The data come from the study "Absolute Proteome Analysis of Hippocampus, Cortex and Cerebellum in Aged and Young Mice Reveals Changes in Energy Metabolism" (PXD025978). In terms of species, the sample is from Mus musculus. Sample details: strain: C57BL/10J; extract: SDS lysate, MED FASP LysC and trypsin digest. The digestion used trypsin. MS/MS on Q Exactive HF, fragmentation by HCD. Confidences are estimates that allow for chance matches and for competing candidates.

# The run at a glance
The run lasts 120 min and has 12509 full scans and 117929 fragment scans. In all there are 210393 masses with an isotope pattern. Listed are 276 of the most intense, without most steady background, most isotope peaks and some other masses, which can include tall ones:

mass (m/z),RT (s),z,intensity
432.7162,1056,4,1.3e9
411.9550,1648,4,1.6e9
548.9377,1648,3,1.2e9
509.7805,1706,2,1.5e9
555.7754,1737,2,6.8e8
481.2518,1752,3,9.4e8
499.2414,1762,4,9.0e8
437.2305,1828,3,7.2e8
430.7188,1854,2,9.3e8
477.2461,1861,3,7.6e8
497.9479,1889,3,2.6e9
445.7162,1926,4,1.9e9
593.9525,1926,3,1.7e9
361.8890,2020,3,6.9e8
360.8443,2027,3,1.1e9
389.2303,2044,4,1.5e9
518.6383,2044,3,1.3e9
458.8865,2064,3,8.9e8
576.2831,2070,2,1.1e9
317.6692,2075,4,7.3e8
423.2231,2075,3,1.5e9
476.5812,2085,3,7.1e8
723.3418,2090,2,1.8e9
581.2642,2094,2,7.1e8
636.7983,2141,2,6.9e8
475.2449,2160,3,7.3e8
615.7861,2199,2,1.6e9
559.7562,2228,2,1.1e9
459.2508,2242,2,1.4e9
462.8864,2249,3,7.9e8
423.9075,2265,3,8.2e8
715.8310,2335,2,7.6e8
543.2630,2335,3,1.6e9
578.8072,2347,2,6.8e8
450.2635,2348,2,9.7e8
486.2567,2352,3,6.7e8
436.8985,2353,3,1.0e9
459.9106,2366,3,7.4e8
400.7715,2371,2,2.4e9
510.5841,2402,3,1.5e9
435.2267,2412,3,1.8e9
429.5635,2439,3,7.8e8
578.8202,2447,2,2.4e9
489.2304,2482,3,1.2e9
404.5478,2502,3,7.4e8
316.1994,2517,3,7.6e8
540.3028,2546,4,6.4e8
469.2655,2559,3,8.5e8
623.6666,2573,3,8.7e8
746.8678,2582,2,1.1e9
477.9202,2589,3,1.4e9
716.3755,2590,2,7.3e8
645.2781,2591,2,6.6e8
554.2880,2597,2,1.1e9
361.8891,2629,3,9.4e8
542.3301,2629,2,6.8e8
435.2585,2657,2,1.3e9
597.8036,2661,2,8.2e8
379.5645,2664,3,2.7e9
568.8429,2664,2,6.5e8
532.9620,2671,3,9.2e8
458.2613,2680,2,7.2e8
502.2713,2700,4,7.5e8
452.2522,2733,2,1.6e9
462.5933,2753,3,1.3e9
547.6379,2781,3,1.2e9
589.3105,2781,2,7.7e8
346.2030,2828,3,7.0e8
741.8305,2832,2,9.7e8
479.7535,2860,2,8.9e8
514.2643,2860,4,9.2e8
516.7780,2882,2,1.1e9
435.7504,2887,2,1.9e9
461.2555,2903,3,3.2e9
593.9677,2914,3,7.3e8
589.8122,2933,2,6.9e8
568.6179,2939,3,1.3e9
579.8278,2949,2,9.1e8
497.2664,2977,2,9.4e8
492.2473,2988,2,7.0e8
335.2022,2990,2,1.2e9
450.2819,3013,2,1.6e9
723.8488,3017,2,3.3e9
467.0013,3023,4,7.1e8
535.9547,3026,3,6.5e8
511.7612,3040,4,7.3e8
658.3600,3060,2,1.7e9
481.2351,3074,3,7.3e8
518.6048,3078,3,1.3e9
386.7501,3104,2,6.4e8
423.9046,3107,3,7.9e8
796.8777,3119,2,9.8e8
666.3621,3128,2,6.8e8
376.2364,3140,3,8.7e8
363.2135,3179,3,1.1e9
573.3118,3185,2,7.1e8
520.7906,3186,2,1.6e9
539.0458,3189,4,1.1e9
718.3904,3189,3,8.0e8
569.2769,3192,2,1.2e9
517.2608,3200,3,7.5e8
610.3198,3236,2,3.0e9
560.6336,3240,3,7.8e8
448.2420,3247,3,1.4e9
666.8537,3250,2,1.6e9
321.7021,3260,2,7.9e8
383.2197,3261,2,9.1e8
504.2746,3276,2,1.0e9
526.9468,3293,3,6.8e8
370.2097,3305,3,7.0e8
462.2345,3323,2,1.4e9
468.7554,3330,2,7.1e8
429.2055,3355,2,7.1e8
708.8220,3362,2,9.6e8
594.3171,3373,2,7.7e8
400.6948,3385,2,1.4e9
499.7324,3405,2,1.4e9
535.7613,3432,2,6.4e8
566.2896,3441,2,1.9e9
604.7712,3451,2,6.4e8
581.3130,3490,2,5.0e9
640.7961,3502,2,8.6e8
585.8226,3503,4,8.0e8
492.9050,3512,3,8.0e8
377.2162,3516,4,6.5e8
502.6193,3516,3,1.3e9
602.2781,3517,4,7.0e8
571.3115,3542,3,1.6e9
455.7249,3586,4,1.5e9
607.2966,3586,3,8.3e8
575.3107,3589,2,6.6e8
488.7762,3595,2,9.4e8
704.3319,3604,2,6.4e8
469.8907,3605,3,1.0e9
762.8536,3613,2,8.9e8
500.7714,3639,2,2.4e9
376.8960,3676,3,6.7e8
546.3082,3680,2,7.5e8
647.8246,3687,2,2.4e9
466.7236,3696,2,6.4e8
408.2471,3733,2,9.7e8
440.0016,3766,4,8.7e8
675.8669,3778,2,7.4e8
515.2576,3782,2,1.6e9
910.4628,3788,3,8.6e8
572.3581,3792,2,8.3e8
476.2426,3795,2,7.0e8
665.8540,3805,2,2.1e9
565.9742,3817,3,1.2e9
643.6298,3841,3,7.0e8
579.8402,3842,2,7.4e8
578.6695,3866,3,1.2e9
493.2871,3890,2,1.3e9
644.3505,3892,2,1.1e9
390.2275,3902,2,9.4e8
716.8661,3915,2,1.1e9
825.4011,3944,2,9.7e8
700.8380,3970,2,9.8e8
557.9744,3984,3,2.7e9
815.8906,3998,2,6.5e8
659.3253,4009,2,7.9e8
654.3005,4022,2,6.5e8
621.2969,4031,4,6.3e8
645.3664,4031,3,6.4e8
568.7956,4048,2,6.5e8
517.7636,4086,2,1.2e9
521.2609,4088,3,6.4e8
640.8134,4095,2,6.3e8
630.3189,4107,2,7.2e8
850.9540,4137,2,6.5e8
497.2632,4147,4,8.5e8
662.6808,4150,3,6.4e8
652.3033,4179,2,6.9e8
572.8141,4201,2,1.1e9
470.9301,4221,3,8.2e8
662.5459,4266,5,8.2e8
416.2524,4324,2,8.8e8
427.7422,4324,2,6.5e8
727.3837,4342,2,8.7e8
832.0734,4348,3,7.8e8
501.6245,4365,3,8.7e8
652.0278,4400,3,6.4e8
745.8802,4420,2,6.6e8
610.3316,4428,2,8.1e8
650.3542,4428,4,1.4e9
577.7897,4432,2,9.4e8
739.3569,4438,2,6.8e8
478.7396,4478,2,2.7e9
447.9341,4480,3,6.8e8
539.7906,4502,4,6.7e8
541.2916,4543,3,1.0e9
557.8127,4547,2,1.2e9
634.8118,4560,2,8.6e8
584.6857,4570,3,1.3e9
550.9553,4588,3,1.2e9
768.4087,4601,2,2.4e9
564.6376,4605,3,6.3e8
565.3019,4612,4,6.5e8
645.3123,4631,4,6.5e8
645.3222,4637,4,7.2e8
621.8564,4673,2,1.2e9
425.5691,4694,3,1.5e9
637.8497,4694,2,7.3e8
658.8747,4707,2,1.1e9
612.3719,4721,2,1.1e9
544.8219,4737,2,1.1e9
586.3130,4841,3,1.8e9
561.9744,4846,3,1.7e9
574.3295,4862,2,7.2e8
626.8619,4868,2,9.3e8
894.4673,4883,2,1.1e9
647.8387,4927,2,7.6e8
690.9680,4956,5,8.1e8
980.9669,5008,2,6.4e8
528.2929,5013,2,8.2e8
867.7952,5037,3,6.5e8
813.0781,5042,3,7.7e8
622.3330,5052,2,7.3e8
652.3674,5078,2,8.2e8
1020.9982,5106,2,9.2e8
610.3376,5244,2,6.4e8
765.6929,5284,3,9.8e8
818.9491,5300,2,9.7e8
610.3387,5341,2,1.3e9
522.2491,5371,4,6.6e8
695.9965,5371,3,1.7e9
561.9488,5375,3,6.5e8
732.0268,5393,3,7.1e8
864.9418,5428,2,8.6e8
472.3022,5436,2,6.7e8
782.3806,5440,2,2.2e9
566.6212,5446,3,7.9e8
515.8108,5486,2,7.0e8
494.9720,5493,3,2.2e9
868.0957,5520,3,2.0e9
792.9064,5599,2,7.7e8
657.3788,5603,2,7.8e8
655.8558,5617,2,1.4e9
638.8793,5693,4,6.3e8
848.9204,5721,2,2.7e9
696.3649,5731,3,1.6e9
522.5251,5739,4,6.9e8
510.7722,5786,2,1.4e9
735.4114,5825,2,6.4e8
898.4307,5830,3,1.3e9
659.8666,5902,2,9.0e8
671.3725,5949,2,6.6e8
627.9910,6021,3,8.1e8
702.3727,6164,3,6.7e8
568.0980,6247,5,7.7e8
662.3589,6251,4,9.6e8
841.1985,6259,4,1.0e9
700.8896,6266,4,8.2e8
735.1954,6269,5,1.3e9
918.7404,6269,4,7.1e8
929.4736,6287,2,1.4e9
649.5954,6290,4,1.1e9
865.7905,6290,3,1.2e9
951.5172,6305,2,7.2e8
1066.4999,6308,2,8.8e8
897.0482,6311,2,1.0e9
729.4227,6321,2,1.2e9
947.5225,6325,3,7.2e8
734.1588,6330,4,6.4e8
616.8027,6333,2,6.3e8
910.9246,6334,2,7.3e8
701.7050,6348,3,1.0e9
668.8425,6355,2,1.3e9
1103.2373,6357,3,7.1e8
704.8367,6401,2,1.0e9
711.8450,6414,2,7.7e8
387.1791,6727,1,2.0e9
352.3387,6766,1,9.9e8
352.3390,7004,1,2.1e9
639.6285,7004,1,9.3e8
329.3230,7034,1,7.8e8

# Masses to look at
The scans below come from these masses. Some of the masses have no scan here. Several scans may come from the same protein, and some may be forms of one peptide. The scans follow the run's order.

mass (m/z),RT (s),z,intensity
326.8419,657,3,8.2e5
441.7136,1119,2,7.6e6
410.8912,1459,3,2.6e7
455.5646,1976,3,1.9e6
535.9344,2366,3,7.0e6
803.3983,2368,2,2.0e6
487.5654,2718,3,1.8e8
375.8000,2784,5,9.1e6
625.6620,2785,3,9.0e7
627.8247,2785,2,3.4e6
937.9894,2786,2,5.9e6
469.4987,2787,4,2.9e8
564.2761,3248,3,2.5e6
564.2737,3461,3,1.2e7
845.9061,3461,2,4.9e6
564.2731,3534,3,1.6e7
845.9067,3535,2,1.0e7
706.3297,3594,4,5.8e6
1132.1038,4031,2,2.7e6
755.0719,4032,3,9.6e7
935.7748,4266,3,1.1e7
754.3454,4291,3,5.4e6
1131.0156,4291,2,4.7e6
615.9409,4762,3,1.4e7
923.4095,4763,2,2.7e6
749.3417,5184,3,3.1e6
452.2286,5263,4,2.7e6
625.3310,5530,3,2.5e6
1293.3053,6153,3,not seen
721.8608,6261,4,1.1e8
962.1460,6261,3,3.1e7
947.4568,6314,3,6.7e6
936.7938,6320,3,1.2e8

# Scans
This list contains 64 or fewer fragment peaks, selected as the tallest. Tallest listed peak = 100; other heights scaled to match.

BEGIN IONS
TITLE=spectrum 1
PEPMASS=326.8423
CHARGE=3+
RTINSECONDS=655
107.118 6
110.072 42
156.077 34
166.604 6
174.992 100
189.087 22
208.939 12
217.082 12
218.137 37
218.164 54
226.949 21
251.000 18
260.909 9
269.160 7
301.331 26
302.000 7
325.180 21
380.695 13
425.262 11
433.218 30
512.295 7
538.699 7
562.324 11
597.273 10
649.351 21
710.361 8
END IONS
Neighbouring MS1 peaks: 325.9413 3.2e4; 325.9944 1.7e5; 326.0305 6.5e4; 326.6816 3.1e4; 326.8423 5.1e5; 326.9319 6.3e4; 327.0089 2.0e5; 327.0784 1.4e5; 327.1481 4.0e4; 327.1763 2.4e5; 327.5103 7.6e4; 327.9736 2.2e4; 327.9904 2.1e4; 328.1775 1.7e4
Proposed peptides:
- LSESHRLH, 99%
Protein: Spectrin alpha chain, non-erythrocytic 1 (Sptan1, P16546)
Fragment matches:
110.07	immonium H
156.08	y1
269.16	y2
325.18	y5^2
380.70	y6-H2O^2
425.26	y3
433.22	y7^2
562.32	y4
649.35	y5
710.36	b6

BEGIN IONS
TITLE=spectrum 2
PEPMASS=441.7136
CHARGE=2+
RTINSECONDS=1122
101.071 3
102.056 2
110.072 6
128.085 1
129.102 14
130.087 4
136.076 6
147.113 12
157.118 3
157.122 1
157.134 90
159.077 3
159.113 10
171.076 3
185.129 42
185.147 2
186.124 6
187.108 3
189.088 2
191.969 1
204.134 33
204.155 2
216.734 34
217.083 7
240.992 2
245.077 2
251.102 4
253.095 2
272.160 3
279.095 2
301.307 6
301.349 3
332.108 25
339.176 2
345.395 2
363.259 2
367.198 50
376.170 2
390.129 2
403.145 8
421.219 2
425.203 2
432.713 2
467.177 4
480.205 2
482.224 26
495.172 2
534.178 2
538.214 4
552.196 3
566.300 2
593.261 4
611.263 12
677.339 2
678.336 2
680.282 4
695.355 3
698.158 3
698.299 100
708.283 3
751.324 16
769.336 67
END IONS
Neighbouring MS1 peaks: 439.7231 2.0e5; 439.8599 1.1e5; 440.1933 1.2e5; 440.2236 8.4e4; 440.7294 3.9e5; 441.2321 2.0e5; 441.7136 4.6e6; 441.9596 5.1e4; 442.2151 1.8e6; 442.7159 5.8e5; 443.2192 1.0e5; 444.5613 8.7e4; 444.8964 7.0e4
Proposed peptides:
- LASEDYGK, 99%
Protein: Spectrin alpha chain, non-erythrocytic 1 (Sptan1, P16546)
Fragment matches:
102.06	immonium E
129.10	y1-H2O
130.09	y1-NH3
136.08	immonium Y
147.11	y1
157.13	a2
159.08	int AS
185.13	b2
186.12	y2-H2O
187.11	y2-NH3
189.09	int SE-CO
204.13	y2
217.08	int SE
245.08	int ED
251.10	int DY-CO
272.16	b3
279.10	int DY
332.11	int SED
367.20	y3
376.17	y7-H2O^2
403.15	int ASED
432.71	p-H2O^2
482.22	y4
495.17	int SEDY
593.26	y5-H2O
611.26	y5
680.28	y6-H2O
698.30	y6
751.32	y7-H2O
769.34	y7

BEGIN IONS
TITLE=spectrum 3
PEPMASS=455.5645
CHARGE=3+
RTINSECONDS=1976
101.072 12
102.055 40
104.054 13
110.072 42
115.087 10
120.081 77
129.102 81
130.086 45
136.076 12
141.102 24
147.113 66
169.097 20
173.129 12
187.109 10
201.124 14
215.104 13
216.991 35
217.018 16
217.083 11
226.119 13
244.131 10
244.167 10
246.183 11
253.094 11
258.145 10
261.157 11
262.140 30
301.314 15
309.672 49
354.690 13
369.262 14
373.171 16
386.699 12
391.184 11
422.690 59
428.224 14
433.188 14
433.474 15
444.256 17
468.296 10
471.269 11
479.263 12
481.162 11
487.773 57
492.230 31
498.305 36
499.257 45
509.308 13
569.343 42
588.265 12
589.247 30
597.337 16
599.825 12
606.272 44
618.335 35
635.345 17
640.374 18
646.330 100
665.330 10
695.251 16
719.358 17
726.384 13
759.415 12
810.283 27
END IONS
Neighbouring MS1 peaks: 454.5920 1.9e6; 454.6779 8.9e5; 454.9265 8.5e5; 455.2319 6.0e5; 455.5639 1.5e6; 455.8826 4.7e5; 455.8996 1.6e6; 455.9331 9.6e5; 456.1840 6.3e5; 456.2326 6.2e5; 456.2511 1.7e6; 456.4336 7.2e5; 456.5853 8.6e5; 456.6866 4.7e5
Proposed peptides:
- AAREAFLNTEDK, 99%
Protein: Spectrin alpha chain, non-erythrocytic 1 (Sptan1, P16546)
Fragment matches:
102.06	immonium E
115.09	a2
120.08	immonium F
129.10	y1-H2O
130.09	y1-NH3
147.11	y1
244.13	y2-H2O
262.14	y2
373.17	y3-H2O
391.18	y3
428.22	b4
471.27	a5
492.23	y4
499.26	b5
588.27	y5-H2O
589.25	y5-NH3
606.27	y5
618.34	a6
646.33	b6
719.36	y6
759.42	b7

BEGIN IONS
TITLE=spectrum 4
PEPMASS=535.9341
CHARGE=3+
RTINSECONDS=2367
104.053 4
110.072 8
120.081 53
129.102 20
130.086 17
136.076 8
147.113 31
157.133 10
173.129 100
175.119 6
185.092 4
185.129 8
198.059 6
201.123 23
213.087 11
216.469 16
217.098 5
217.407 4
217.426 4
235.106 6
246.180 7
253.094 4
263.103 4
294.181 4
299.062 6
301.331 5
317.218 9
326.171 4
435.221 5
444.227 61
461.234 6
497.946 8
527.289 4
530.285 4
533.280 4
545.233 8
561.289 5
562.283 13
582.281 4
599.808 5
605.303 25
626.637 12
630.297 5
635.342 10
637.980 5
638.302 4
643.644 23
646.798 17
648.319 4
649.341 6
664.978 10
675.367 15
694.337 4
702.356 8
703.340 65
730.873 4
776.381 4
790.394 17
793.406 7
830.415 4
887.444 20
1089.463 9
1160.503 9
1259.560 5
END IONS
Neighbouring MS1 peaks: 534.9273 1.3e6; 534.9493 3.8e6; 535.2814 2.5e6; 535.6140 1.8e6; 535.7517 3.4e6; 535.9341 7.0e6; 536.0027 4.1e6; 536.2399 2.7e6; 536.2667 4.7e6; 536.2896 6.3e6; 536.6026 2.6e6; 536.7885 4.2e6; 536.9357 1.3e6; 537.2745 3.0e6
Proposed peptides:
- SLIERGACAGSEDAVK, 98%
Protein: Spectrin alpha chain, non-erythrocytic 1 (Sptan1, P16546)
Fragment matches:
129.10	y1-H2O
130.09	y1-NH3
147.11	y1
173.13	a2
201.12	b2
246.18	y2
317.22	y3
561.29	y5
582.28	y12^2
646.80	y13^2
648.32	y6
694.34	y14-H2O^2
703.34	y14^2
776.38	y8
830.42	b8

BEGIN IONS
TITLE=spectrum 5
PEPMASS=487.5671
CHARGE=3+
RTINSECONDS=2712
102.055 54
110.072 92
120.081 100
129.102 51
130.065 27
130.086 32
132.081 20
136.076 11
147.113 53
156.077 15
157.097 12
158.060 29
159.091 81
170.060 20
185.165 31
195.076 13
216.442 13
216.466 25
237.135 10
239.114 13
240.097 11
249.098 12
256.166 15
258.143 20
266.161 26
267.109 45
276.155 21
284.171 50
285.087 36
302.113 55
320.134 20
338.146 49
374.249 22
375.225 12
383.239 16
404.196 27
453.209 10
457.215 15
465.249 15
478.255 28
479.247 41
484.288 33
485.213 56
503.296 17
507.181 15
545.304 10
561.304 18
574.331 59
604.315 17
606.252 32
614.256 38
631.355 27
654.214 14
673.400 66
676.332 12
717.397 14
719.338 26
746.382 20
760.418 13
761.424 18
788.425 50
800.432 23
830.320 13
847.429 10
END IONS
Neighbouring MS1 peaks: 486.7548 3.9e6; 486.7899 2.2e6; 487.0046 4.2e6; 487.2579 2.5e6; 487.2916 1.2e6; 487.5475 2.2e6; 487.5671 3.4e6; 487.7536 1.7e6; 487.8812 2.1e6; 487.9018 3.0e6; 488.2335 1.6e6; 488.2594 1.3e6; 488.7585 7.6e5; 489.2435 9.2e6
Proposed peptides:
- HEAFETDFTVHK, 99%
Protein: Spectrin alpha chain, non-erythrocytic 1 (Sptan1, P16546)
Fragment matches:
102.06	immonium E
110.07	immonium H
120.08	immonium F
129.10	y1-H2O
130.09	y1-NH3
147.11	y1
239.11	a2
249.10	b2-H2O
266.16	y2-H2O
267.11	b2
284.17	y2
320.13	b3-H2O
338.15	b3
383.24	y3
457.22	a4
484.29	y4
485.21	b4
614.26	b5
631.36	y5
746.38	y6
847.43	y7

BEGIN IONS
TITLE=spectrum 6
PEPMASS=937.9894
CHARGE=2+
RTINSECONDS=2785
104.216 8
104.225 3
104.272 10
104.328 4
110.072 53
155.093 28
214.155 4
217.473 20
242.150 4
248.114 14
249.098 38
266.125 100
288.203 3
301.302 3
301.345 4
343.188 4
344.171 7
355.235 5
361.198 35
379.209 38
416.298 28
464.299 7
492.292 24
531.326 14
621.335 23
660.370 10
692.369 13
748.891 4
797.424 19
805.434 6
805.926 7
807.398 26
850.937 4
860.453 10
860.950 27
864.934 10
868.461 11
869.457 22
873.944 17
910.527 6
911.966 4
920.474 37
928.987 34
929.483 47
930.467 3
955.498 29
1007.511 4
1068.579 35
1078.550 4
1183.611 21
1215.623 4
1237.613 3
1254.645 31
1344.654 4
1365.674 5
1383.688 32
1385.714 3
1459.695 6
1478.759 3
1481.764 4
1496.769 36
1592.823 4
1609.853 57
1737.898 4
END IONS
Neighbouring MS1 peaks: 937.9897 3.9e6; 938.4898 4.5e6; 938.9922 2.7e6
Proposed peptides:
- HQLLEADISAHEDRLK, 99%
Protein: Spectrin alpha chain, non-erythrocytic 1 (Sptan1, P16546)
Fragment matches:
110.07	immonium H
214.16	int QL-CO
242.15	int QL
248.11	b2-H2O
249.10	b2-NH3
266.13	b2
355.24	int QLL
361.20	b3-H2O
379.21	b3
416.30	y3
464.30	a4
492.29	b4
531.33	y4
621.34	b5
660.37	y5
692.37	b6
748.89	y13^2
797.42	y6
805.43	y14^2
807.40	b7
860.45	y15-H2O^2
860.95	y15-NH3^2
864.93	b15^2
868.46	y7
869.46	y15^2
920.47	b8
928.99	p-H2O^2
929.48	p-NH3^2
955.50	y8
1007.51	b9
1068.58	y9
1078.55	b10
1183.61	y10
1215.62	b11
1237.61	y11-NH3
1254.65	y11
1344.65	b12
1365.67	y12-H2O
1383.69	y12
1459.70	b13
1478.76	y13-H2O
1496.77	y13
1592.82	y14-NH3
1609.85	y14
1737.90	y15

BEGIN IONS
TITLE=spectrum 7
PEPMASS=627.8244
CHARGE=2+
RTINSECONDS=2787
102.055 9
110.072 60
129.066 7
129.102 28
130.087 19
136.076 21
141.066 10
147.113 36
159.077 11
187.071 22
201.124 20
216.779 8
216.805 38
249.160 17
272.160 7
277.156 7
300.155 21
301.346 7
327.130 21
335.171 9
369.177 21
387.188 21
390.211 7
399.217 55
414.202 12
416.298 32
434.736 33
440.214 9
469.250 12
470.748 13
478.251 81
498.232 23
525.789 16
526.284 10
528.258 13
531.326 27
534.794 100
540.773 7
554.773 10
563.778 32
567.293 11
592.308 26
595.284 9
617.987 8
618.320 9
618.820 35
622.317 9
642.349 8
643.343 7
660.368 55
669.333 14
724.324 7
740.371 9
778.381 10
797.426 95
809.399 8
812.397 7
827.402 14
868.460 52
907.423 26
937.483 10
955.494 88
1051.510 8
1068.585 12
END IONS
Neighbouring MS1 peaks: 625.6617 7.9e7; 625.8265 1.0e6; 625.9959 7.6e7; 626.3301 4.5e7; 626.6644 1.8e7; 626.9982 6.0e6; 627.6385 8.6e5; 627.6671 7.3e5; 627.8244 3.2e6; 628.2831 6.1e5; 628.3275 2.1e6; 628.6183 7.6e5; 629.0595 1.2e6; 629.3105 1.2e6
Against scan 6, this peptide measures about 620.33 Da lighter. The two peak together, so the shorter may have broken off the longer in the ion source. The peaks in common include that scan's y3, y4, y5, y6, y7, y8 and y9. Moved by the same mass, divided by the ion's charge: that scan's b7 to 187.07 (b2 here), b9 to 387.19 (b4 here), b11 to 595.28 (b6 here), b12 to 724.32 (b7 here), b15^2 to 554.77 (b10^2 here).
Proposed peptides:
- ADISAHEDRLK, 99%
Protein: Spectrin alpha chain, non-erythrocytic 1 (Sptan1, P16546)
Fragment matches:
102.06	immonium E
110.07	immonium H
129.10	y1-H2O
130.09	y1-NH3
147.11	y1
159.08	a2
187.07	b2
201.12	int IS
272.16	a3
300.16	b3
369.18	b4-H2O
387.19	b4
390.21	y6-H2O^2
399.22	y6^2
416.30	y3
434.74	y7^2
440.21	b5-H2O
469.25	y8-H2O^2
478.25	y8^2
498.23	b9^2
525.79	y9-H2O^2
526.28	y9-NH3^2
531.33	y4
534.79	y9^2
554.77	b10^2
567.29	a6
592.31	y10^2
595.28	b6
618.82	p-H2O^2
643.34	y5-NH3
660.37	y5
724.32	b7
797.43	y6
868.46	y7
937.48	y8-H2O
955.49	y8
1068.59	y9

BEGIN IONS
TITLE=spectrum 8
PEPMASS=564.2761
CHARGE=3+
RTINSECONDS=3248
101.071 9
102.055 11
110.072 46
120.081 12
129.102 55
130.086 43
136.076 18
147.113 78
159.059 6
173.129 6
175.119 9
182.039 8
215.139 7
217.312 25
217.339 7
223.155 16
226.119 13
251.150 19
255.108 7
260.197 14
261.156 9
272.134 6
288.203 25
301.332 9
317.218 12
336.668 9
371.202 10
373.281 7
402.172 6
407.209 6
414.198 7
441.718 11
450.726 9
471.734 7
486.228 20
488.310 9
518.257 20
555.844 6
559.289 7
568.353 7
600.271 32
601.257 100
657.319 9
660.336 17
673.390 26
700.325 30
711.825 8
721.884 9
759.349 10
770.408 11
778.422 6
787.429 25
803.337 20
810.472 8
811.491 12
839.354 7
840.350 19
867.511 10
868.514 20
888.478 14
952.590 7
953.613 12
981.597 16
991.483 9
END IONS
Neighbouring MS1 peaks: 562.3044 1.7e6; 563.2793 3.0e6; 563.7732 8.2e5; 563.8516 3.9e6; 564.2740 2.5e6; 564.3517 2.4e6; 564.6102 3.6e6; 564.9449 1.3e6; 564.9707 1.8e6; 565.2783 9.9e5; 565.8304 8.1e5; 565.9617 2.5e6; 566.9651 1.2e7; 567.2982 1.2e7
Proposed peptides:
- DRVN(deam)DVCTNGQDLIK, 99%
Protein: Spectrin alpha chain, non-erythrocytic 1 (Sptan1, P16546)
Fragment matches:
101.07	immonium Q
129.10	y1-H2O
130.09	y1-NH3
147.11	y1
255.11	b2-NH3
260.20	y2
272.13	b2
371.20	b3
373.28	y3
402.17	b7^2
414.20	int GQDL
486.23	b4
488.31	y4
601.26	b5
673.39	y6
700.33	b6
770.41	y7-NH3
787.43	y7
803.34	b7
888.48	y8
991.48	y9

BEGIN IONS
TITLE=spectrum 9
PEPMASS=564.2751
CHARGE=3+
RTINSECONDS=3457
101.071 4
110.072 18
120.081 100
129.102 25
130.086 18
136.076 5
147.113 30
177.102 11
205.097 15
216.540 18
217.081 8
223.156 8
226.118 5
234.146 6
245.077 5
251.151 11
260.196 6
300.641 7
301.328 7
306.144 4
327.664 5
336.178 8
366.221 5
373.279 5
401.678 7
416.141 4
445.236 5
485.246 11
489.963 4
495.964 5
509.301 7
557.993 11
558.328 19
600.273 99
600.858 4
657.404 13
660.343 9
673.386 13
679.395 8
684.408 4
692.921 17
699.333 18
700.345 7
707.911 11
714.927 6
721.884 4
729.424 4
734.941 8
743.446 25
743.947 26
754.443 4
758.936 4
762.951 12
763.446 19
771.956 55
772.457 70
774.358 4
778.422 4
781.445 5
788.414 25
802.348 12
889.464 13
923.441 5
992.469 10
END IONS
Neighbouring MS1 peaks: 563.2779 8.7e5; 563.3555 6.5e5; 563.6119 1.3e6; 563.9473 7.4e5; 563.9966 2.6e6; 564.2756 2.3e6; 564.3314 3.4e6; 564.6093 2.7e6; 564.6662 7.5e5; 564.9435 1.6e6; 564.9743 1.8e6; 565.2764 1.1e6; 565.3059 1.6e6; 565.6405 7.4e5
Same precursor as scan 8, but 3 min later. A modification may sit on another residue here, which would move the fragments between the two sites. Shared peaks include scan 8's y1, y2, y3 and y6.
Proposed peptides:
- DRVNDVCTN(deam)GQDLIK, 99%
Protein: Spectrin alpha chain, non-erythrocytic 1 (Sptan1, P16546)
Fragment matches:
101.07	immonium Q
129.10	y1-H2O
130.09	y1-NH3
147.11	y1
177.10	b3-H2O^2
260.20	y2
300.64	b5^2
373.28	y3
401.68	b7^2
416.14	int N(deam)GQD
445.24	y8^2
485.25	b4
600.27	b5
673.39	y6
774.36	a7
788.41	y7
802.35	b7
889.46	y8
992.47	y9

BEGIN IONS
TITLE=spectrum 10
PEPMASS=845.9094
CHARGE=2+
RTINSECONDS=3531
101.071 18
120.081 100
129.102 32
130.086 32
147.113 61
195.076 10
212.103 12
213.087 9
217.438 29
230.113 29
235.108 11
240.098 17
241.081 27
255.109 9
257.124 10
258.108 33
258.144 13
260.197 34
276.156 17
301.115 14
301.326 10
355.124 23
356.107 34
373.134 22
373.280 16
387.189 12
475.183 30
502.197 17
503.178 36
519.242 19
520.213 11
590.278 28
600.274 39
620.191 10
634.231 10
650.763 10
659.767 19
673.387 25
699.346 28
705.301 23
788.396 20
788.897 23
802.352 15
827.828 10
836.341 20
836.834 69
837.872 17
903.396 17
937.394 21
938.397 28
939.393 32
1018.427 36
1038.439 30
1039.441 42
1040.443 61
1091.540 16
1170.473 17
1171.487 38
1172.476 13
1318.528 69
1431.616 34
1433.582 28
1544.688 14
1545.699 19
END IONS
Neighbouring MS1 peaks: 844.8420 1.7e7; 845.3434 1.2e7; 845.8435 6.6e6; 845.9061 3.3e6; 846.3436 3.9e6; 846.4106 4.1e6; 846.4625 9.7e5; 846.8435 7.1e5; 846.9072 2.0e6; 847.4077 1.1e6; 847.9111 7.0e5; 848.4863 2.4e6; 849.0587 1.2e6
The same neutral mass as scan 9, in a different charge state. The peaks in common include that scan's b5, b7, y1, y2, y3 and y6.
Proposed peptides:
- DRVNDVCTN(deam)GQDLIK, 99%
Protein: Spectrin alpha chain, non-erythrocytic 1 (Sptan1, P16546)
Fragment matches:
101.07	immonium Q
129.10	y1-H2O
130.09	y1-NH3
147.11	y1
255.11	b2-NH3
260.20	y2
301.12	int N(deam)GQ
373.28	y3
600.27	b5
650.76	b12-H2O^2
659.77	b12^2
673.39	y6
699.35	b6
788.40	y14^2
788.90	y14^2 M+1
802.35	b7
903.40	b8
1018.43	b9
1091.54	y10
1318.53	b12
1431.62	b13
1544.69	b14
1545.70	b14 M+1

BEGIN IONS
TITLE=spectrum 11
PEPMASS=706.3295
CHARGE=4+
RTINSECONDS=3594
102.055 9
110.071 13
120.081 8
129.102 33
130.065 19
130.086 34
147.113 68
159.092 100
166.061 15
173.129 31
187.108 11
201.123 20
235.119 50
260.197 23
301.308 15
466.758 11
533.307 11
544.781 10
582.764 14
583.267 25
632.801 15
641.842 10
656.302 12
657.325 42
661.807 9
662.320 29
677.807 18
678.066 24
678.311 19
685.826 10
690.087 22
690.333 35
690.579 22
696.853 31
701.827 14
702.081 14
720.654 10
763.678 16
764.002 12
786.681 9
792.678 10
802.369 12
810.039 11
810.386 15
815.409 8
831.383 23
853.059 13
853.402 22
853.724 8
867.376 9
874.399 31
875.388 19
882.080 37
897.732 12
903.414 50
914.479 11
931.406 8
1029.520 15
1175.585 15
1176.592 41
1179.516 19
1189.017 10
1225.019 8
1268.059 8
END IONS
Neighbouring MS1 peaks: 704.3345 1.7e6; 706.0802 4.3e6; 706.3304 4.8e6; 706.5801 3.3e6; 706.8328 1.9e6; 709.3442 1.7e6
Proposed peptides:
- LSESHRLHQFFRDM(ox)DDEESWIK picked at isotope +1, 98%
Protein: Spectrin alpha chain, non-erythrocytic 1 (Sptan1, P16546)
Fragment matches:
102.06	immonium E
110.07	immonium H
120.08	immonium F
129.10	y1-H2O
130.09	y1-NH3
147.11	y1
159.09	immonium W
173.13	a2
201.12	b2
260.20	y2
533.31	y4
544.78	b9^2
677.81	y21^4
701.83	p-NH3^4
702.08	p-NH3^4 M+1
720.65	b17^3
763.68	b18^3
792.68	b19^3
802.37	y18^3
831.38	y19^3
867.38	y13^2
874.40	y20^3
903.41	y21^3
931.41	y14^2
1179.52	b19-H2O^2

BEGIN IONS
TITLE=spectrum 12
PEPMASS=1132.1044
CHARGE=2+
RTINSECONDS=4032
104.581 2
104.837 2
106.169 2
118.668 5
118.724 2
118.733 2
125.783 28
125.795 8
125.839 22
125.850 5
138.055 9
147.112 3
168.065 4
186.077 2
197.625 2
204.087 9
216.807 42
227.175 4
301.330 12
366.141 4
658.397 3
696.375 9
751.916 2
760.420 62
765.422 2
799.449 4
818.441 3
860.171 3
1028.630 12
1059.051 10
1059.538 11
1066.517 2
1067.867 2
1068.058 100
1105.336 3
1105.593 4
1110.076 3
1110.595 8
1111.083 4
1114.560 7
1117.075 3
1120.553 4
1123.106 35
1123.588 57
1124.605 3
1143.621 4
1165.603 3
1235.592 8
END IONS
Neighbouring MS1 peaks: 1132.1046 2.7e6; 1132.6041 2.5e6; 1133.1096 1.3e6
Proposed peptides:
- LLVSSEDYGRDLTGVQNLRK, 90%
Protein: Spectrin alpha chain, non-erythrocytic 1 (Sptan1, P16546)
Fragment matches:
147.11	y1
227.18	b2
658.40	y5
751.92	y13-NH3^2
760.42	y13^2
1028.63	y9
1059.05	b19^2
1120.55	b10
1123.11	p-H2O^2
1123.59	p-NH3^2
1235.59	b11

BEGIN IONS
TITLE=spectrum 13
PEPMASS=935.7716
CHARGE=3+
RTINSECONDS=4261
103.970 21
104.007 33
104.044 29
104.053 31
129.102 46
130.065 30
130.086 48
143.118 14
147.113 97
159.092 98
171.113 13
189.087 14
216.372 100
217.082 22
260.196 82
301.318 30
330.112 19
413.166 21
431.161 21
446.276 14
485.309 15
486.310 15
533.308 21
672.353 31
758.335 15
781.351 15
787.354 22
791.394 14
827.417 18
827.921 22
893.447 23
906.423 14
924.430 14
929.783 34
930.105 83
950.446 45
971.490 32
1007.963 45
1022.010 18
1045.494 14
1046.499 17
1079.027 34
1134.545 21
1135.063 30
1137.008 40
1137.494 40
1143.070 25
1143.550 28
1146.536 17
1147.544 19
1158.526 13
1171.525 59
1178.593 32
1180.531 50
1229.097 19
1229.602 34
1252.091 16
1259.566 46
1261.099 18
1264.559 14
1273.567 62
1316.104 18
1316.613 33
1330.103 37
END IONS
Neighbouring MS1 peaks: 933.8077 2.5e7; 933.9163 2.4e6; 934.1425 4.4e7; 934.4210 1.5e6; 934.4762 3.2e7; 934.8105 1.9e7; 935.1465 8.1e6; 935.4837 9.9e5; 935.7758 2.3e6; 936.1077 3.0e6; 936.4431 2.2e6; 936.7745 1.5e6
Proposed peptides:
- LSESHRLHQFFRDMDDEESWIK, 90%
Protein: Spectrin alpha chain, non-erythrocytic 1 (Sptan1, P16546)
Fragment matches:
104.05	immonium M
129.10	y1-H2O
130.09	y1-NH3
147.11	y1
159.09	immonium W
189.09	int SE-CO
217.08	int SE
260.20	y2
446.28	y3
533.31	y4
791.39	y6
827.42	b13^2
827.92	b13^2 M+1
906.42	y7
930.11	p-NH3^3
950.45	b15^2
1007.96	b16^2
1137.01	b18^2
1171.53	b19-H2O^2
1180.53	b19^2
1264.56	b20-H2O^2
1273.57	b20^2
1330.10	b21^2

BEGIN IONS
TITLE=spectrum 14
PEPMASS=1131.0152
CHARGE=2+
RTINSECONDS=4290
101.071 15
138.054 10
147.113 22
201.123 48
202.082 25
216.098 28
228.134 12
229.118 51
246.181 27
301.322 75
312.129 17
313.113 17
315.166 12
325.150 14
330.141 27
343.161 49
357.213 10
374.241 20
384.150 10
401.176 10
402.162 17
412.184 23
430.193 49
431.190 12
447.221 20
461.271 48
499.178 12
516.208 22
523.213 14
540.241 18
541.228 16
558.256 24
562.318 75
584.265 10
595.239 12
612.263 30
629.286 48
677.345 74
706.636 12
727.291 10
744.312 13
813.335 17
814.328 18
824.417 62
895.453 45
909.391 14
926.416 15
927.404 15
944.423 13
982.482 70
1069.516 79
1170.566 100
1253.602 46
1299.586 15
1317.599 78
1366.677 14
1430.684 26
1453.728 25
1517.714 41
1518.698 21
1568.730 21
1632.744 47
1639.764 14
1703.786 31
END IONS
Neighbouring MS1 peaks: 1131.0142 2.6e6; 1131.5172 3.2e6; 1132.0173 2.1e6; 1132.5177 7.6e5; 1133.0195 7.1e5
Proposed peptides:
- DLNSQADSLM(ox)TSSAFDTSQVK, 99%
Protein: Spectrin alpha chain, non-erythrocytic 1 (Sptan1, P16546)
Fragment matches:
101.07	immonium Q
147.11	y1
201.12	a2
202.08	int NS
216.10	int SQ
228.13	int LN
229.12	b2
246.18	y2
312.13	int NSQ-H2O
315.17	a3
325.15	b3-H2O
330.14	int NSQ
343.16	b3
357.21	y3-NH3
374.24	y3
401.18	int NSQA
402.16	int SQAD
412.18	b4-H2O
430.19	b4
461.27	y4
540.24	b5-H2O
541.23	b5-NH3
558.26	b5
562.32	y5
612.26	b6-NH3
629.29	b6
677.35	y6
727.29	b7-NH3
744.31	b7
813.34	b8-H2O
814.33	b8-NH3
824.42	y7
895.45	y8
926.42	b9-H2O
927.40	b9-NH3
944.42	b9
982.48	y9
1069.52	y10
1170.57	y11
1253.60	y12-CH4SO
1299.59	y12-H2O
1317.60	y12
1366.68	y13-CH4SO
1430.68	y13
1517.71	y14
1632.74	y15
1703.79	y16

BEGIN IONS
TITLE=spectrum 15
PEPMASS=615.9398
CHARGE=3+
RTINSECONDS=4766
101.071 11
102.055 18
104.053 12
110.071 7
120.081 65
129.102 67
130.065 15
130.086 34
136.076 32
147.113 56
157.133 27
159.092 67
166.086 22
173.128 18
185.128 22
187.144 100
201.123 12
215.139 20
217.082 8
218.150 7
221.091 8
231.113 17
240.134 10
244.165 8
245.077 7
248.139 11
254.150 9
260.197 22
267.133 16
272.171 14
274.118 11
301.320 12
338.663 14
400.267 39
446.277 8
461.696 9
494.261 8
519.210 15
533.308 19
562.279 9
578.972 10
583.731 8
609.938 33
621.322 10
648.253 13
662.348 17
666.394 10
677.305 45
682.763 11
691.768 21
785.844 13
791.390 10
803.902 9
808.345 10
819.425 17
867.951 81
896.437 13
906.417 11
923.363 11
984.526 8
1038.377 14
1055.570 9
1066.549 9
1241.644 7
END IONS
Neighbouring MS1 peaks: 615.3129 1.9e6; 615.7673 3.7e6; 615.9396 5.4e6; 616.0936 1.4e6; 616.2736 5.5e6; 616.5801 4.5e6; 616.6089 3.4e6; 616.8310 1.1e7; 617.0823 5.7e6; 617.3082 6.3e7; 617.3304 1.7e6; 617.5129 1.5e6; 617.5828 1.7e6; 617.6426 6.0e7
Against scan 13, this peptide measures about 959.50 Da lighter. Shared peaks include scan 13's y1, y2, y3, y4, y6 and y7.
Proposed peptides:
- QFFRDMDDEESWIK, 99%
Protein: Spectrin alpha chain, non-erythrocytic 1 (Sptan1, P16546)
Fragment matches:
101.07	a1
102.06	immonium E
104.05	immonium M
120.08	immonium F
129.10	y1-H2O
130.09	y1-NH3
147.11	y1
159.09	immonium W
217.08	int ES
245.08	int DE
248.14	a2
260.20	y2
274.12	int SW
338.66	b5-H2O^2
446.28	y3
461.70	b7-H2O^2
519.21	b8-H2O^2
533.31	y4
562.28	b4-NH3
583.73	b9-H2O^2
609.94	p-H2O^3
648.25	b10-H2O^2
662.35	y5
677.31	b5-NH3
691.77	b11-H2O^2
785.84	y12^2
791.39	y6
808.35	b6-NH3
906.42	y7
923.36	b7-NH3

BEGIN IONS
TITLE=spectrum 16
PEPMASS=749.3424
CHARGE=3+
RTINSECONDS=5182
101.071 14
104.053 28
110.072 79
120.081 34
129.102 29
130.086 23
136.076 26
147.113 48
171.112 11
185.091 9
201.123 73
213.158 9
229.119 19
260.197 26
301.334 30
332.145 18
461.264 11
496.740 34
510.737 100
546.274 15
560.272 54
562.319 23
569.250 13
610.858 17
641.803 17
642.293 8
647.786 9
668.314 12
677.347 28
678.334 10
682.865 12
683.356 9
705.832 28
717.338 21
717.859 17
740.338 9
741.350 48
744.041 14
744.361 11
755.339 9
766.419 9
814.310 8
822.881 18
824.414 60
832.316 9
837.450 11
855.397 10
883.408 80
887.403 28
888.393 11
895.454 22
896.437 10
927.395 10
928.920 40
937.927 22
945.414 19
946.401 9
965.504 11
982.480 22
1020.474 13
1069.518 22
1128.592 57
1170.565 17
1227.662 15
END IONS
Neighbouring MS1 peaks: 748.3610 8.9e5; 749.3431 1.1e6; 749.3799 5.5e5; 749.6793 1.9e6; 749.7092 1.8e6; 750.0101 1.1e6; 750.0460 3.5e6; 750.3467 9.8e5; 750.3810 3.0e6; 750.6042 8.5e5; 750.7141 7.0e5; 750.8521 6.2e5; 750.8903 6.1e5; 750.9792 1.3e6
Against scan 14, this peptide measures about 15.01 Da lighter. Recurring here: that scan's y4, y5, y6, y7, y8, y9, y10 and y11.
Proposed peptides:
- DLN(deam)SQADSLMTSSAFDTSQVK, 80%
- DLNSQ(deam)ADSLMTSSAFDTSQVK, 10%
The site of the modification is ambiguous.
Protein: Spectrin alpha chain, non-erythrocytic 1 (Sptan1, P16546)
Fragment matches for the first candidate:
101.07	immonium Q
104.05	immonium M
120.08	immonium F
129.10	y1-H2O
130.09	y1-NH3
147.11	y1
201.12	a2
229.12	b2
461.26	y4
562.32	y5
642.29	y12-H2O^2
677.35	y6
814.31	b8-H2O
824.41	y7
895.45	y8
927.40	b9-H2O
945.41	b9
982.48	y9
1069.52	y10
1170.57	y11

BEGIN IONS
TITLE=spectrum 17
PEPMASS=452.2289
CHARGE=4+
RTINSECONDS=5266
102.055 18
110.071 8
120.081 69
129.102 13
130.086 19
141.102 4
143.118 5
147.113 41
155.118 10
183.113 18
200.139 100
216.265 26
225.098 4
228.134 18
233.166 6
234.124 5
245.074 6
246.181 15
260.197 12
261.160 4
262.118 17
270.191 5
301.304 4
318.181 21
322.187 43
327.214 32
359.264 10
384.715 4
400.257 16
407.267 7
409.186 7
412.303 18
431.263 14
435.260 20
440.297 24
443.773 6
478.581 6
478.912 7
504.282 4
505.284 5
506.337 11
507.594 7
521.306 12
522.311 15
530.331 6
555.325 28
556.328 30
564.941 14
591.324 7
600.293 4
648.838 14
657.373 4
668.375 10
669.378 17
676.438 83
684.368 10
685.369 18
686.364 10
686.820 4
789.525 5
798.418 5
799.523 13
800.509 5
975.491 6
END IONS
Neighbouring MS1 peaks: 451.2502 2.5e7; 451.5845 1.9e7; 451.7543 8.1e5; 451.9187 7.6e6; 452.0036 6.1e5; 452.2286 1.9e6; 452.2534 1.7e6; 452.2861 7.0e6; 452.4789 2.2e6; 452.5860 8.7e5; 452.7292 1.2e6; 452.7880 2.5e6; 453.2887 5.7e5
Proposed peptides:
- LGDSHDLQRFLSDFR, 90%
Protein: Spectrin alpha chain, non-erythrocytic 1 (Sptan1, P16546)
Fragment matches:
110.07	immonium H
120.08	immonium F
143.12	a2
322.19	y2
478.58	y11^3
478.91	y11^3 M+1
507.59	y12^3
564.94	y14^3
591.32	y9^2
648.84	y10^2
Probable co-eluting peptide: RLGLDEFNFIK (3+), giving y1 147.11, y2 260.20, b2 270.19, b3 327.21, y3 407.27, b4 440.30, y4 521.31, b5 555.33, y5 668.38, b6 684.37

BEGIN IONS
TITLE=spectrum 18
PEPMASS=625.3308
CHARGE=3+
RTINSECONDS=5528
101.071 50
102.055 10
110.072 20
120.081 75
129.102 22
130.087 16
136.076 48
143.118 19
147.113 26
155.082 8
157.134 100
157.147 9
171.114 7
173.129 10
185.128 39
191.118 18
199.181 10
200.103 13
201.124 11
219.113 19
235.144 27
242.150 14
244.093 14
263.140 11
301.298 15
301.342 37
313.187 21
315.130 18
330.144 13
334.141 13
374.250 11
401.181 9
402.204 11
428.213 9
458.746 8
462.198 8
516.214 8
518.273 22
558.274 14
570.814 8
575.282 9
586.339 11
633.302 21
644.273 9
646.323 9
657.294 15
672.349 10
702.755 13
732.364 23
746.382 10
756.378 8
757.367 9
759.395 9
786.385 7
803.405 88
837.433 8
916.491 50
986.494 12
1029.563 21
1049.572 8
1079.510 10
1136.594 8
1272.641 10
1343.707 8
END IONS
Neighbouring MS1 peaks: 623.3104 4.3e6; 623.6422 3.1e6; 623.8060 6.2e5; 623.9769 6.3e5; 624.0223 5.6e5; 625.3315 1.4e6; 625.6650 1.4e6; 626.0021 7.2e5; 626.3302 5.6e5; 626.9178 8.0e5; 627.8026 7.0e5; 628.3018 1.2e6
Proposed peptides:
- ALQAFADQLIAVDHYAK, 99%
Protein: Spectrin alpha chain, non-erythrocytic 1 (Sptan1, P16546)
Fragment matches:
101.07	immonium Q
110.07	immonium H
120.08	immonium F
129.10	y1-H2O
130.09	y1-NH3
136.08	immonium Y
143.12	int AV-CO
147.11	y1
157.13	a2
171.11	int AV
185.13	b2
191.12	int AF-CO
200.10	int QA
201.12	y2-NH3
219.11	int AF
242.15	int LQ
244.09	int DQ
313.19	b3
315.13	int ADQ
334.14	int FAD
402.20	y7^2
428.21	int ADQL
458.75	y8^2
462.20	int FADQ
518.27	y4
570.81	y10-NH3^2
633.30	y5
672.35	y12^2
732.36	y6
786.39	y7-NH3
803.41	y7
916.49	y8
1029.56	y9
1272.64	y11
1343.71	y12

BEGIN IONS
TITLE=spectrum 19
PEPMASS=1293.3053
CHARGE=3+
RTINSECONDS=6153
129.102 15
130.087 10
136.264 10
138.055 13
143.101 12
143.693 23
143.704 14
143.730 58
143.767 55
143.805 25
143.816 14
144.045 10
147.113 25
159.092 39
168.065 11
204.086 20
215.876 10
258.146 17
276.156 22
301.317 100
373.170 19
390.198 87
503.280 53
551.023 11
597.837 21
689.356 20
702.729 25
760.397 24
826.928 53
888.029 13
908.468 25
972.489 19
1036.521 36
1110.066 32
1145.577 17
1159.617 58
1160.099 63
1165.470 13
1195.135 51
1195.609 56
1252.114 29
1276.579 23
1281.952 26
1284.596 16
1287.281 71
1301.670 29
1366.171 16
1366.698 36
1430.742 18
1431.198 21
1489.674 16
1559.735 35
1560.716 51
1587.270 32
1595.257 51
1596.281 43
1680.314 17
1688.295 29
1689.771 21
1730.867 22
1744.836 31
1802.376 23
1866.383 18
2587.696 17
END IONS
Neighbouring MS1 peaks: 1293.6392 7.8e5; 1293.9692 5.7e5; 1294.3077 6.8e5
Proposed peptides:
- QLAAARGQRLEESLEYQQFVANVEEEEAWINEK, 99%
Protein: Spectrin alpha chain, non-erythrocytic 1 (Sptan1, P16546)
Fragment matches:
129.10	y1-H2O
130.09	y1-NH3
147.11	y1
159.09	immonium W
258.15	y2-H2O
276.16	y2
373.17	y3-NH3
390.20	y3
503.28	y4
597.84	b11^2
689.36	y5
760.40	y6
826.93	b15^2
908.47	b16^2
972.49	b17^2
1036.52	b18^2
1110.07	b19^2
1159.62	b20^2
1195.14	b21^2
1252.11	b22^2
1276.58	y10
1287.28	p-H2O^3
1301.67	b23^2
1366.17	b24^2
1430.74	b25^2
1489.67	y12
1559.74	b27^2
1560.72	y13
1595.26	b28^2
1688.30	b29^2
1744.84	b30^2
1866.38	b32^2

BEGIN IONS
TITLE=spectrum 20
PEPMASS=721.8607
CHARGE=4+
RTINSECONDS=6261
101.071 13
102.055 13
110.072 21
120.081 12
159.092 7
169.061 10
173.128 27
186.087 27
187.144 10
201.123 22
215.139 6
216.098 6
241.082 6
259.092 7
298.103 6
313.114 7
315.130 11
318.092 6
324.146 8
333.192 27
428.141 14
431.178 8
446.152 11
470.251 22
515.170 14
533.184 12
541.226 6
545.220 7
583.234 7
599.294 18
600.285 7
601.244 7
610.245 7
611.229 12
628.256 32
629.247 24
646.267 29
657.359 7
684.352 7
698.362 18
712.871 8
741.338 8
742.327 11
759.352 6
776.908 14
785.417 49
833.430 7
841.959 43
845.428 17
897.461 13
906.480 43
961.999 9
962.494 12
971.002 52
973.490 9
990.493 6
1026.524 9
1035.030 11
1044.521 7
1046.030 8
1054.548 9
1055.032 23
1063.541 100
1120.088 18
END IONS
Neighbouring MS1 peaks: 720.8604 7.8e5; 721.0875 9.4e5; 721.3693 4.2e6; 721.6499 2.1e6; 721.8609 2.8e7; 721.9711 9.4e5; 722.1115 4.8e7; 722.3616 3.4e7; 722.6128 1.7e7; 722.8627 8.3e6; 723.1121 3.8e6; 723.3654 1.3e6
Proposed peptides:
- LSDDNTIGQEEIQQRLAQFVEHWK, 99%
Protein: Spectrin alpha chain, non-erythrocytic 1 (Sptan1, P16546)
Fragment matches:
101.07	immonium Q
102.06	immonium E
110.07	immonium H
120.08	immonium F
159.09	immonium W
173.13	a2
186.09	int GQ
187.14	int TI-CO
201.12	b2
215.14	int TI
216.10	int NT
241.08	int EE-H2O
259.09	int EE
315.13	int GQE
318.09	int SDD
324.15	int HW
333.19	y2
431.18	b4
446.15	int DDNT
470.25	y3
545.22	b5
599.29	y4
628.26	b6-H2O
629.25	b6-NH3
646.27	b6
657.36	y10^2
698.36	y5
712.87	y11-NH3^2
741.34	b7-H2O
742.33	b7-NH3
759.35	b7
776.91	y12-NH3^2
785.42	y12^2
841.96	y13^2
845.43	y6
906.48	y14^2
962.00	y15-H2O^2
962.49	y15-NH3^2
971.00	y15^2
973.49	y7
1026.52	y8-H2O
1035.03	y16^2
1044.52	y8
1055.03	y17-NH3^2
1063.54	y17^2
1120.09	y18^2

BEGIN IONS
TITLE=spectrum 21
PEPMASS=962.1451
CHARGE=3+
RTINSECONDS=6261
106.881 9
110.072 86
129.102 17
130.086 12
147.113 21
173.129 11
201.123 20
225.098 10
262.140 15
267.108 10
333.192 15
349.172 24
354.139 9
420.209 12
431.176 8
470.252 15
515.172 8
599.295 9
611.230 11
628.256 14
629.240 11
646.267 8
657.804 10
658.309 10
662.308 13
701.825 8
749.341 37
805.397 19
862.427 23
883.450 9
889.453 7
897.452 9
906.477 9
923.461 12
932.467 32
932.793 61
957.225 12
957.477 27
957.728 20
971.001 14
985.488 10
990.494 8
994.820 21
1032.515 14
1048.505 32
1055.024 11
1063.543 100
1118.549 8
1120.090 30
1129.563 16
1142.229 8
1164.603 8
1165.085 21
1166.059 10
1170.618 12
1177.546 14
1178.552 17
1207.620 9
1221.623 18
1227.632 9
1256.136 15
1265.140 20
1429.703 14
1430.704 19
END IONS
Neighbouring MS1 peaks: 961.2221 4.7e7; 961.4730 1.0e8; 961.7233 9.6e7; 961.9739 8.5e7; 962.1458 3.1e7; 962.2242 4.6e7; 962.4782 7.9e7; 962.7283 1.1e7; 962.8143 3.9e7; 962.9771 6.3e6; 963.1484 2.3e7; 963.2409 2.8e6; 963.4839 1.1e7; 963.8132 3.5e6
Same neutral mass as scan 20, at another charge and at about the same time. Shared peaks include that scan's b6, y2, y3, y4, y14^2, y15^2, y17^2 and y18^2.
Proposed peptides:
- LSDDNTIGQEEIQQRLAQFVEHWK, 90%
Protein: Spectrin alpha chain, non-erythrocytic 1 (Sptan1, P16546)
Fragment matches:
110.07	immonium H
129.10	y1-H2O
130.09	y1-NH3
147.11	y1
173.13	a2
201.12	b2
333.19	y2
431.18	b4
470.25	y3
599.30	y4
628.26	b6-H2O
629.24	b6-NH3
646.27	b6
906.48	y14^2
971.00	y15^2
1055.02	y17-NH3^2
1063.54	y17^2
1120.09	y18^2
1170.62	y19^2
1227.63	y20^2
Probable co-eluting peptide: DLVTRLMEVEQDQRITAEEAISHEWISGNAASDK (4+), giving y2 262.14, y3 349.17, y4 420.21, y7 662.31, y8 749.34, y9 862.43, y10 1048.51, y11 1177.55, b12 1429.70

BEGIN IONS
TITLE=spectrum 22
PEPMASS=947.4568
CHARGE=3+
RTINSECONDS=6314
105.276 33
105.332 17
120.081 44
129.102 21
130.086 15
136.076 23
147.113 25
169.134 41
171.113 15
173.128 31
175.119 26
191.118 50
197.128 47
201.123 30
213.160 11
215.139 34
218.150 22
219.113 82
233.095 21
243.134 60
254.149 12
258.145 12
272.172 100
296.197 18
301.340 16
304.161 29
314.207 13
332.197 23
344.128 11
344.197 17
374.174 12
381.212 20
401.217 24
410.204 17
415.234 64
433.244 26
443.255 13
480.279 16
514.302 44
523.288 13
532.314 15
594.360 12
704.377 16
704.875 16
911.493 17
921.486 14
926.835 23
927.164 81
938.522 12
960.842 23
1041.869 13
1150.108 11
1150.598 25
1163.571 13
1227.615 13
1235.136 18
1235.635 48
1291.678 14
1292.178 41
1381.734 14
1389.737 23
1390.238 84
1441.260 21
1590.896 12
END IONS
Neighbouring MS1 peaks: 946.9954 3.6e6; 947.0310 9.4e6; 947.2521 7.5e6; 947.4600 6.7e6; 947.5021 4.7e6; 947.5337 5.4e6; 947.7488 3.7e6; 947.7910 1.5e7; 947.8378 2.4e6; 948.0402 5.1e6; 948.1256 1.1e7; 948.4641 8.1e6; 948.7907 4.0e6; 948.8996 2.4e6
Proposed peptides:
- LGESQTLQQFSRDVDEIEAW(diox)ISEK, 30%
Protein: Spectrin alpha chain, non-erythrocytic 1 (Sptan1, P16546), if the peptide is right
Fragment matches:
120.08	immonium F
129.10	y1-H2O
130.09	y1-NH3
147.11	y1
171.11	b2
258.15	y2-H2O
1163.57	y19^2
1227.62	y20^2

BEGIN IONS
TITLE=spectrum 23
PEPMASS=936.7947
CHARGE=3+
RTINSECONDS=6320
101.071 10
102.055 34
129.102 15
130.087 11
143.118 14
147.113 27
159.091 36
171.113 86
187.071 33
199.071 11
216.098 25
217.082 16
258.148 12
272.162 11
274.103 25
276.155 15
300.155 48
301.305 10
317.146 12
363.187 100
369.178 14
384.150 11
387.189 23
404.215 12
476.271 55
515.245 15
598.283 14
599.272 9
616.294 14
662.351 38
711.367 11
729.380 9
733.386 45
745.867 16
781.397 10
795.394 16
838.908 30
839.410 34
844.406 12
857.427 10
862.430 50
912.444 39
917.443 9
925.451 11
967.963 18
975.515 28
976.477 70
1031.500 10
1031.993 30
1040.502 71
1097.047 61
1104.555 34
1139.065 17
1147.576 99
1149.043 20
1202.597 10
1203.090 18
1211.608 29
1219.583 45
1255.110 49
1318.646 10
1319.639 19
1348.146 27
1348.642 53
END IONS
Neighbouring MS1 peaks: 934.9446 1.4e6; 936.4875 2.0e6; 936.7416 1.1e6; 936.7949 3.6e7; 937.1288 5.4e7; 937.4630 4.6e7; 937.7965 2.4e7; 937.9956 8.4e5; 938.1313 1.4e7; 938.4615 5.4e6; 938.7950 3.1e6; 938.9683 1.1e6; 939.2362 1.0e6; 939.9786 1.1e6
Proposed peptides:
- LGESQTLQQFSRDVDEIEAWISEK, 99%
Protein: Spectrin alpha chain, non-erythrocytic 1 (Sptan1, P16546)
Fragment matches:
101.07	immonium Q
102.06	immonium E
129.10	y1-H2O
130.09	y1-NH3
143.12	a2
147.11	y1
159.09	immonium W
171.11	b2
187.07	int GE
199.07	int ES-H2O
216.10	int SQ
217.08	int ES
258.15	y2-H2O
272.16	a3
274.10	int GES
276.16	y2
300.16	b3
317.15	int SQT
363.19	y3
369.18	b4-H2O
387.19	b4
476.27	y4
515.25	b5
598.28	b6-H2O
599.27	b6-NH3
616.29	b6
662.35	y5
711.37	b7-H2O
729.38	b7
733.39	y6
745.87	b13^2
795.39	b14^2
838.91	y14^2
839.41	y14^2 M+1
857.43	b8
862.43	y7
912.44	y15^2
917.44	b16^2
967.96	y16-NH3^2
975.52	y8
976.48	y16^2
1031.50	y17-H2O^2
1031.99	y17-NH3^2
1040.50	y17^2
1097.05	y18^2
1104.56	y9
1139.07	y19-NH3^2
1147.58	y19^2
1202.60	y20-H2O^2
1203.09	y20-NH3^2
1211.61	y20^2
1219.58	b11
1255.11	y21^2
1318.65	y11
1319.64	y22^2
1348.15	y23^2
1348.64	y23^2 M+1

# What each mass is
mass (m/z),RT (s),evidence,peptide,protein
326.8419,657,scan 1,LSESHRLH,Sptan1
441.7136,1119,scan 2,LASEDYGK,Sptan1
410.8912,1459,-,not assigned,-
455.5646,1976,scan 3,AAREAFLNTEDK,Sptan1
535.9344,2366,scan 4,SLIERGACAGSEDAVK,Sptan1
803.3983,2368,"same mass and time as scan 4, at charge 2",SLIERGACAGSEDAVK,Sptan1
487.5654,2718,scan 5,HEAFETDFTVHK,Sptan1
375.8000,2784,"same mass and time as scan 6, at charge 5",HQLLEADISAHEDRLK,Sptan1
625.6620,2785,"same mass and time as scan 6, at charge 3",HQLLEADISAHEDRLK,Sptan1
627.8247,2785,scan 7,ADISAHEDRLK,Sptan1
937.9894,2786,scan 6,HQLLEADISAHEDRLK,Sptan1
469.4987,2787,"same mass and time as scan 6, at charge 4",HQLLEADISAHEDRLK,Sptan1
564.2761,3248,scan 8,DRVN(deam)DVCTNGQDLIK,Sptan1
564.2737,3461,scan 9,DRVNDVCTN(deam)GQDLIK,Sptan1
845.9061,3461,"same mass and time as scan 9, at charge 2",DRVNDVCTN(deam)GQDLIK,Sptan1
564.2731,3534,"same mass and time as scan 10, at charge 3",DRVNDVCTN(deam)GQDLIK,Sptan1
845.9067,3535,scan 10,DRVNDVCTN(deam)GQDLIK,Sptan1
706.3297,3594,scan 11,LSESHRLHQFFRDM(ox)DDEESWIK picked at isotope +1,Sptan1
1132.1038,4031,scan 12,LLVSSEDYGRDLTGVQNLRK,Sptan1
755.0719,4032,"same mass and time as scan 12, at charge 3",LLVSSEDYGRDLTGVQNLRK,Sptan1
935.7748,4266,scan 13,LSESHRLHQFFRDMDDEESWIK,Sptan1
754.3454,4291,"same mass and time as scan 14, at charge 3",DLNSQADSLM(ox)TSSAFDTSQVK,Sptan1
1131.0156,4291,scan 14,DLNSQADSLM(ox)TSSAFDTSQVK,Sptan1
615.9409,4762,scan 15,QFFRDMDDEESWIK,Sptan1
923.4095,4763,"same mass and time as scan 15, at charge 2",QFFRDMDDEESWIK,Sptan1
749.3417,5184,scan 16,DLN(deam)SQADSLMTSSAFDTSQVK (site uncertain),Sptan1
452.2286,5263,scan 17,LGDSHDLQRFLSDFR,Sptan1
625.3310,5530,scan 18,ALQAFADQLIAVDHYAK,Sptan1
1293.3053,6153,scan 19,QLAAARGQRLEESLEYQQFVANVEEEEAWINEK,Sptan1
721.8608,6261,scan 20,LSDDNTIGQEEIQQRLAQFVEHWK,Sptan1
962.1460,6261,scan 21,LSDDNTIGQEEIQQRLAQFVEHWK,Sptan1
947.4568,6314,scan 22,LGESQTLQQFSRDVDEIEAW(diox)ISEK (only a guess),"Sptan1, if the peptide is right"
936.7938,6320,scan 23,LGESQTLQQFSRDVDEIEAWISEK,Sptan1

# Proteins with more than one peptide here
- Scans 1, 2, 3, 4, 5, 6, 7, 8, 9, 10, 11, 12, 13, 14, 15, 16, 17, 18, 19, 20, 21 and 23: 17 peptides of Spectrin alpha chain, non-erythrocytic 1 (Sptan1, P16546). These scans cover residues 1335-1349, 1462-1473, 1503-1519, 1547-1570, 1615-1630, 1681-1688, 1700-1736, 1760-1781, 1785-1804, 1830-1853, 1857-1889 and 1912-1938 of its 2472 residues. Scan 22 may belong here too.